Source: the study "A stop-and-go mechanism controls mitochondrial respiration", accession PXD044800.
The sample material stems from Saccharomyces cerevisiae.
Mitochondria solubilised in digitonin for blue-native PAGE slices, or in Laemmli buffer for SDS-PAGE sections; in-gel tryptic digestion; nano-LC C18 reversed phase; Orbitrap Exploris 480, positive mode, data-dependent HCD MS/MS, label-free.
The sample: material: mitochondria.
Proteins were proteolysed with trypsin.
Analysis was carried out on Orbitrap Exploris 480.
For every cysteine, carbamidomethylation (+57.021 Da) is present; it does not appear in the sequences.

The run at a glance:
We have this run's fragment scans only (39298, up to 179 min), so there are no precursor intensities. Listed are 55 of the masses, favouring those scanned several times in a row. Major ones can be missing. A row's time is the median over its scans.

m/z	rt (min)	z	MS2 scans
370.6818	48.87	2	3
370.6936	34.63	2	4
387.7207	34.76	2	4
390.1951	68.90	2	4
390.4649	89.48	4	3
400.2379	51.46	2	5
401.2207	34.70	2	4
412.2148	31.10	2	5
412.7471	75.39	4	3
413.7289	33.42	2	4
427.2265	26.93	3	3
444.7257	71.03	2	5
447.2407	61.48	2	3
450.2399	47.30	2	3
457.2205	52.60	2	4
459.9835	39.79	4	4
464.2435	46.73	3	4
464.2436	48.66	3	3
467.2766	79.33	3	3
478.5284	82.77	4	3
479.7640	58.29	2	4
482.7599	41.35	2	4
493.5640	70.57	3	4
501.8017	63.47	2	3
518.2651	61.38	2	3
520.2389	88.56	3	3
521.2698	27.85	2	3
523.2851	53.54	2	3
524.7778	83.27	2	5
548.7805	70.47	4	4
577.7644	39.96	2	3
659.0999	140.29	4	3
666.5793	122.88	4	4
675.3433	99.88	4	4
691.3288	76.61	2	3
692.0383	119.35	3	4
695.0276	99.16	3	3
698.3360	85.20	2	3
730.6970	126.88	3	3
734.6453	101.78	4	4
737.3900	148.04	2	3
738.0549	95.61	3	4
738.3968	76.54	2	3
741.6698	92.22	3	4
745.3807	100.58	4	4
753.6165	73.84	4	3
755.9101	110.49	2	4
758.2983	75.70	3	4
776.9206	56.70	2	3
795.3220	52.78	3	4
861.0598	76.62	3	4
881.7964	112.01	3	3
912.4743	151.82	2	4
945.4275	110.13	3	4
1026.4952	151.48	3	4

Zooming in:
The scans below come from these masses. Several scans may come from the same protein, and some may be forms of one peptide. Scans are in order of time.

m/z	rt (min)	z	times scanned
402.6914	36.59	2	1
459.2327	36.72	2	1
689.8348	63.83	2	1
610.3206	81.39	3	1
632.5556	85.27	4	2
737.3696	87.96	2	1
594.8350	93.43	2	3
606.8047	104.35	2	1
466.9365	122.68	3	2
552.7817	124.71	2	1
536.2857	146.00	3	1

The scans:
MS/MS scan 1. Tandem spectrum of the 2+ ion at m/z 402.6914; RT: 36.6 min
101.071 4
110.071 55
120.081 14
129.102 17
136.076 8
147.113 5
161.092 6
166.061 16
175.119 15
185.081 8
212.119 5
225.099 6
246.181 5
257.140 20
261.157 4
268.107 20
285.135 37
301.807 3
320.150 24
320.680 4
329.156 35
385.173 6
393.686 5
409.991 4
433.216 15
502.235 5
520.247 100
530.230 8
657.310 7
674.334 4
Assignments:
175.119	y1
433.216	y4
520.247	y5
657.310	y6
329.156	y6^2+
285.135	b2
502.235	y5-H2O
320.150	y6-H2O^2+
257.140	a2
393.686	prec-H2O^2+
225.099	int. HS
110.071	immonium H
120.081	immonium F
Candidates:
1. FHSGNSR (0.98)
Protein: Uncharacterized protein YNR040W (YNR040W, P53736)

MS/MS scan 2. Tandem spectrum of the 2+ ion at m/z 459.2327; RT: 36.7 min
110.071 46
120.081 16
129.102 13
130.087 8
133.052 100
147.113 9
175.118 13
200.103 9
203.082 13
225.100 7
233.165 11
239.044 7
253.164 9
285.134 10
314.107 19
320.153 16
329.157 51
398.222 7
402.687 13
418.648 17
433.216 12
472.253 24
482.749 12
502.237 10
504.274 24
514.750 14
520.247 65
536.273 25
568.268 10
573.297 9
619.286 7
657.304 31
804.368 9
Compared with scan 1, the neutral mass is about 113.08 Da heavier. The peaks in common include that scan's y1, y4, y5, y6 and y6^2+. Shifted by that mass: scan 1's b2 to 398.222 (b3 here).
Assignments:
175.118	y1
433.216	y4
520.247	y5
657.304	y6
329.157	y6^2+
804.368	y7
402.687	y7^2+
398.222	b3
502.237	y5-H2O
320.153	b6-NH3^2+
233.165	a2
285.134	int. FH
110.071	immonium H
120.081	immonium F
Candidates:
1. LFHSGNSR (0.99)
Protein: Uncharacterized protein YNR040W (YNR040W, P53736)

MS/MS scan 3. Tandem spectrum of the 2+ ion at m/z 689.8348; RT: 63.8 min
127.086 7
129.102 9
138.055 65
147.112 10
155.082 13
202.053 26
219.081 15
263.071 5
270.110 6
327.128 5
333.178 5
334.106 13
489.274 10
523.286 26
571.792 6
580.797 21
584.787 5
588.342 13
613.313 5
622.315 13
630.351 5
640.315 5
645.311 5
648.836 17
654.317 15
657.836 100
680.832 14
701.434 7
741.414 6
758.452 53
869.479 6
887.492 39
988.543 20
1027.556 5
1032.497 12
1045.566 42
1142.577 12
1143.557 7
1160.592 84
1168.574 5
Assignments:
147.112	y1
333.178	y3
489.274	y4
588.342	y5
701.434	y6
758.452	y7
887.492	y8
988.543	y9
1045.566	y10
523.286	y10^2+
1160.592	y11
580.797	y11^2+
654.317	y12^2+
219.081	b2
334.106	b3
129.102	y1-H2O
741.414	y7-NH3
869.479	y8-H2O
1027.556	y10-H2O
1142.577	y11-H2O
1143.557	y11-NH3
571.792	y11-H2O^2+
622.315	y12-CH4SO^2+
645.311	y12-H2O^2+
155.082	b2-CH4SO
270.110	b3-CH4SO
327.128	b4-CH4SO
657.836	prec-CH4SO^2+
680.832	prec-H2O^2+
263.071	int. M[Oxidation]D
Candidates:
1. AM[Oxidation]DGTEGLVRGEK (0.99)
Protein: ATP synthase subunit beta, mitochondrial (ATP2, P00830)

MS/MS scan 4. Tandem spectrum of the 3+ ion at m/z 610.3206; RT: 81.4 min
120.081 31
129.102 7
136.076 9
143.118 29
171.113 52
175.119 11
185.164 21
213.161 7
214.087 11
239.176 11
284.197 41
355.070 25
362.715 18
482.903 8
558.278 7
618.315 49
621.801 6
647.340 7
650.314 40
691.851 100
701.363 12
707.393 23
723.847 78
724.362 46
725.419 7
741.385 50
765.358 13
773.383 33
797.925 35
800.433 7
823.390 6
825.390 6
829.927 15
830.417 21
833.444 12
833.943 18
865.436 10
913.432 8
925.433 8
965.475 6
Assignments:
175.119	y1
362.715	y7^2+
621.801	y11^2+
650.314	y12^2+
723.847	y13^2+
773.383	y14^2+
829.927	y15^2+
865.436	y16^2+
171.113	b2
284.197	b3
707.393	y7-NH3
618.315	y12-CH4SO^2+
691.851	y13-CH4SO^2+
741.385	y14-CH4SO^2+
797.925	y15-CH4SO^2+
833.444	y16-CH4SO^2+
143.118	a2
185.164	int. LV-CO
213.161	int. LV
120.081	immonium F
833.943	y16-CH4SO^2+ 13C
Candidates:
1. VALVFGQM[Oxidation]NEPPGARAR (0.99)
Protein: ATP synthase subunit beta, mitochondrial (ATP2, P00830)

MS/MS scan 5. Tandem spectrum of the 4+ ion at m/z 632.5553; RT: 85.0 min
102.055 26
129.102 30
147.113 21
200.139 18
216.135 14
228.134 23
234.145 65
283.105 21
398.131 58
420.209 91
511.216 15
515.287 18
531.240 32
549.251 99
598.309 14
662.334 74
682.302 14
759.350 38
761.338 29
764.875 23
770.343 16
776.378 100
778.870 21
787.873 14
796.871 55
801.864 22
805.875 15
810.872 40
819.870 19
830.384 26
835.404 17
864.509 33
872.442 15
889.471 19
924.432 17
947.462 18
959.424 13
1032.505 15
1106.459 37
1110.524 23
Assignments:
147.113	y1
234.145	y2
420.209	y4
549.251	y5
662.334	y6
776.378	y7
770.343	b13^2+
819.870	b14^2+
129.102	y1-H2O
216.135	y2-H2O
531.240	y5-H2O
759.350	y7-NH3
872.442	y8-NH3
283.105	b3-H2O
398.131	b4-H2O
511.216	b5-H2O
830.384	b7-H2O
959.424	b8-H2O
1106.459	b9-H2O
682.302	b11-H2O^2+
761.338	b13-H2O^2+
810.872	b14-H2O^2+
924.432	b16-H2O^2+
102.055	a1
200.139	int. IN-CO
228.134	int. IN
Candidates:
1. EGNDLYREM[Oxidation]KETGVINLEGESK (0.90)
Protein: ATP synthase subunit beta, mitochondrial (ATP2, P00830)

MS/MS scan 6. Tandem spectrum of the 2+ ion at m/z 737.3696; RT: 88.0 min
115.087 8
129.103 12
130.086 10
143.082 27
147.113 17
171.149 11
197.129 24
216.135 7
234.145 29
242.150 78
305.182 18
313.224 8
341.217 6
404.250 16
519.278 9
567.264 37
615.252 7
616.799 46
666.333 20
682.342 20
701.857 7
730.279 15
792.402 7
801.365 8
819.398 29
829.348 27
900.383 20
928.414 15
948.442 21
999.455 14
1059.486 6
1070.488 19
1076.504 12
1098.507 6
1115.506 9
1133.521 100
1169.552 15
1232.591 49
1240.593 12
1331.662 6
Assignments:
147.113	y1
234.145	y2
305.182	y3
404.250	y4
519.278	y5
682.342	y6
819.398	y7
948.442	y8
1076.504	y9
1133.521	y10
567.264	y10^2+
1232.591	y11
616.799	y11^2+
1331.662	y12
666.333	y12^2+
701.857	y13^2+
143.082	b2
242.150	b3
341.217	b4
792.402	b8
1070.488	b10
1169.552	b11
1240.593	b12
129.103	y1-H2O
130.086	y1-NH3
216.135	y2-H2O
1115.506	y10-H2O
115.087	a2
313.224	a4
Candidates:
1. AAVVGQEHYDVASK (0.99)
Protein: ATP synthase subunit beta, mitochondrial (ATP2, P00830)

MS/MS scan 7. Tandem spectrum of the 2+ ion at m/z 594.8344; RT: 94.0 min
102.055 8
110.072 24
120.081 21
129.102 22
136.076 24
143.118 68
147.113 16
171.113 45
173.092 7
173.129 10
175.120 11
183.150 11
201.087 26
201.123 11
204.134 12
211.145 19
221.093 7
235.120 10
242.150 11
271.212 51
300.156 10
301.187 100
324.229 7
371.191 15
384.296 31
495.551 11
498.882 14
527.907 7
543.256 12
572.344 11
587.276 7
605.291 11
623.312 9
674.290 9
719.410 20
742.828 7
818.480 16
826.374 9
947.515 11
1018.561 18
Assignments:
147.113	y1
204.134	y2
301.187	y3
572.344	y6
719.410	y7
818.480	y8
947.515	y9
1018.561	y10
171.113	b2
242.150	b3
371.191	b4
129.102	y1-H2O
143.118	a2
173.092	int. AE-CO
183.150	int. IP-CO
201.087	int. AE
211.145	int. IP
300.156	int. VAE
102.055	immonium E
120.081	immonium F
Candidates:
1. AVAEVFTGIPGK (0.99)
Protein: ATP synthase subunit beta, mitochondrial (ATP2, P00830)

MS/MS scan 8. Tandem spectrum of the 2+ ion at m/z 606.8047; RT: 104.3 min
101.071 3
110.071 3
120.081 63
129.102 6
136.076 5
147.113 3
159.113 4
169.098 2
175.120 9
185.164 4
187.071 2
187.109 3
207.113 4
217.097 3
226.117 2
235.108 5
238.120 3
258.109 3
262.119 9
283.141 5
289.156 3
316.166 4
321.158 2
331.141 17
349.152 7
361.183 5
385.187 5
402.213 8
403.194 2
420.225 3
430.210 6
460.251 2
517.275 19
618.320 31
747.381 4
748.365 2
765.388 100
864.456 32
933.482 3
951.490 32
Assignments:
175.120	y1
361.183	y3
460.251	y4
517.275	y5
618.320	y6
765.388	y7
864.456	y8
951.490	y9
262.119	b3
349.152	b4
747.381	y7-H2O
748.365	y7-NH3
933.482	y9-H2O
331.141	b4-H2O
430.210	b5-H2O
321.158	a4
159.113	int. SV-CO
169.098	int. SV-H2O
187.071	int. GE
187.109	int. SV
207.113	int. FS-CO
217.097	int. FS-H2O
235.108	int. FS
120.081	immonium F
Candidates:
1. GGFSVFTGVGER (0.99)
Protein: ATP synthase subunit beta, mitochondrial (ATP2, P00830)

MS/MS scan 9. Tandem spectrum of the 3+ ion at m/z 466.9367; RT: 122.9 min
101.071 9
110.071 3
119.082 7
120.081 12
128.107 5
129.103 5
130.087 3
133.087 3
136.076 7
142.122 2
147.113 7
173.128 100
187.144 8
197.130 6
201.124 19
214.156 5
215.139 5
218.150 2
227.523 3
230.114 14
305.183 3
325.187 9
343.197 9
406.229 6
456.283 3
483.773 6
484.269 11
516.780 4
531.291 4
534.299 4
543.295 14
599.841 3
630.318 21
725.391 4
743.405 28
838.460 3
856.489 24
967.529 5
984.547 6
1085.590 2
Assignments:
147.113	y1
218.150	y2
305.183	y3
406.229	y4
543.295	y5
630.318	y6
743.405	y7
856.489	y8
984.547	y9
1085.590	y10
599.841	y11^2+
201.124	b2
129.103	y1-H2O
130.087	y1-NH3
725.391	y7-H2O
967.529	y9-NH3
483.773	y9-H2O^2+
484.269	y9-NH3^2+
534.299	y10-H2O^2+
173.128	a2
187.144	int. LT-CO
197.130	int. LT-H2O
215.139	int. LT
230.114	int. TQ
325.187	int. LTQ-H2O
343.197	int. LTQ
456.283	int. ILTQ
101.071	immonium Q
110.071	immonium H
Candidates:
1. SILTQILSHTSAK (0.99)
Protein: Uncharacterized protein YNR040W (YNR040W, P53736)

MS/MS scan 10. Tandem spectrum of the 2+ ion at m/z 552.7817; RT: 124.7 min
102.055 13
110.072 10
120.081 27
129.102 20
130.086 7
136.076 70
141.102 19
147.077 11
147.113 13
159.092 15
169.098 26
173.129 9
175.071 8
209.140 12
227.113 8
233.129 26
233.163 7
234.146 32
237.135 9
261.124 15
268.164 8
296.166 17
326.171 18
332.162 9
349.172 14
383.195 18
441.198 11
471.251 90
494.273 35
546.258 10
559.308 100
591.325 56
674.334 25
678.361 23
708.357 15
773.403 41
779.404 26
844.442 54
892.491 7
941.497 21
Assignments:
147.113	y1
234.146	y2
349.172	y3
559.308	y5
674.334	y6
773.403	y7
844.442	y8
941.497	y9
471.251	y9^2+
261.124	b2
332.162	b3
546.258	b5
129.102	y1-H2O
130.086	y1-NH3
233.129	a2
141.102	int. PA-CO
169.098	int. PA
268.164	int. PAV
326.171	int. DPL
383.195	int. PAVD
441.198	int. DPLD
136.076	immonium Y
Candidates:
1. YPAVDPLDSK (0.99)
Protein: ATP synthase subunit beta, mitochondrial (ATP2, P00830)

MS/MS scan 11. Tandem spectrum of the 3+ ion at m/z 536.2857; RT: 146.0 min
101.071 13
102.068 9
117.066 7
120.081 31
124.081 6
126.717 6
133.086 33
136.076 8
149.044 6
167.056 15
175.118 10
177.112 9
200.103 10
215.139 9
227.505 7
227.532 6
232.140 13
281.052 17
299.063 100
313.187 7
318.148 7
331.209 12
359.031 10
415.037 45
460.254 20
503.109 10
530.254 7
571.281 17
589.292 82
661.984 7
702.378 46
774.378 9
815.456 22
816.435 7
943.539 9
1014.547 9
Assignments:
175.118	y1
232.140	y2
331.209	y3
460.254	y4
589.292	y5
702.378	y6
815.456	y7
1014.547	y9
571.281	y5-H2O
774.378	b8-H2O
117.066	a2
200.103	int. AQ
215.139	int. TL
313.187	int. LAQ
101.071	immonium Q
120.081	immonium F
Candidates:
1. GSSFTLAQLIEEVGR (0.99)
Protein: Uncharacterized protein YNR040W (YNR040W, P53736)

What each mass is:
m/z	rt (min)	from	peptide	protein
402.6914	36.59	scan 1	FHSGNSR	YNR040W
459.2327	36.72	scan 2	LFHSGNSR	YNR040W
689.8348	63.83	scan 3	AM[Oxidation]DGTEGLVRGEK	ATP2
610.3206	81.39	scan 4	VALVFGQM[Oxidation]NEPPGARAR	ATP2
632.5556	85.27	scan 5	EGNDLYREM[Oxidation]KETGVINLEGESK	ATP2
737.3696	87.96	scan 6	AAVVGQEHYDVASK	ATP2
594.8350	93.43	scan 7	AVAEVFTGIPGK	ATP2
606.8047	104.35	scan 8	GGFSVFTGVGER	ATP2
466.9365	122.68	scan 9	SILTQILSHTSAK	YNR040W
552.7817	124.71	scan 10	YPAVDPLDSK	ATP2
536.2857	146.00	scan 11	GSSFTLAQLIEEVGR	YNR040W

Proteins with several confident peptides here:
- Scans 1, 2, 9 and 11: 4 peptides of Uncharacterized protein YNR040W (YNR040W, P53736). These scans cover residues 12-26, 225-237 and 239-246 of its 256 residues.
- Scans 3, 4, 5, 6, 7, 8 and 10: 7 peptides of ATP synthase subunit beta, mitochondrial (ATP2, P00830). These scans cover residues 96-108, 212-223, 226-264, 378-387, 393-406 and 452-463 of its 511 residues.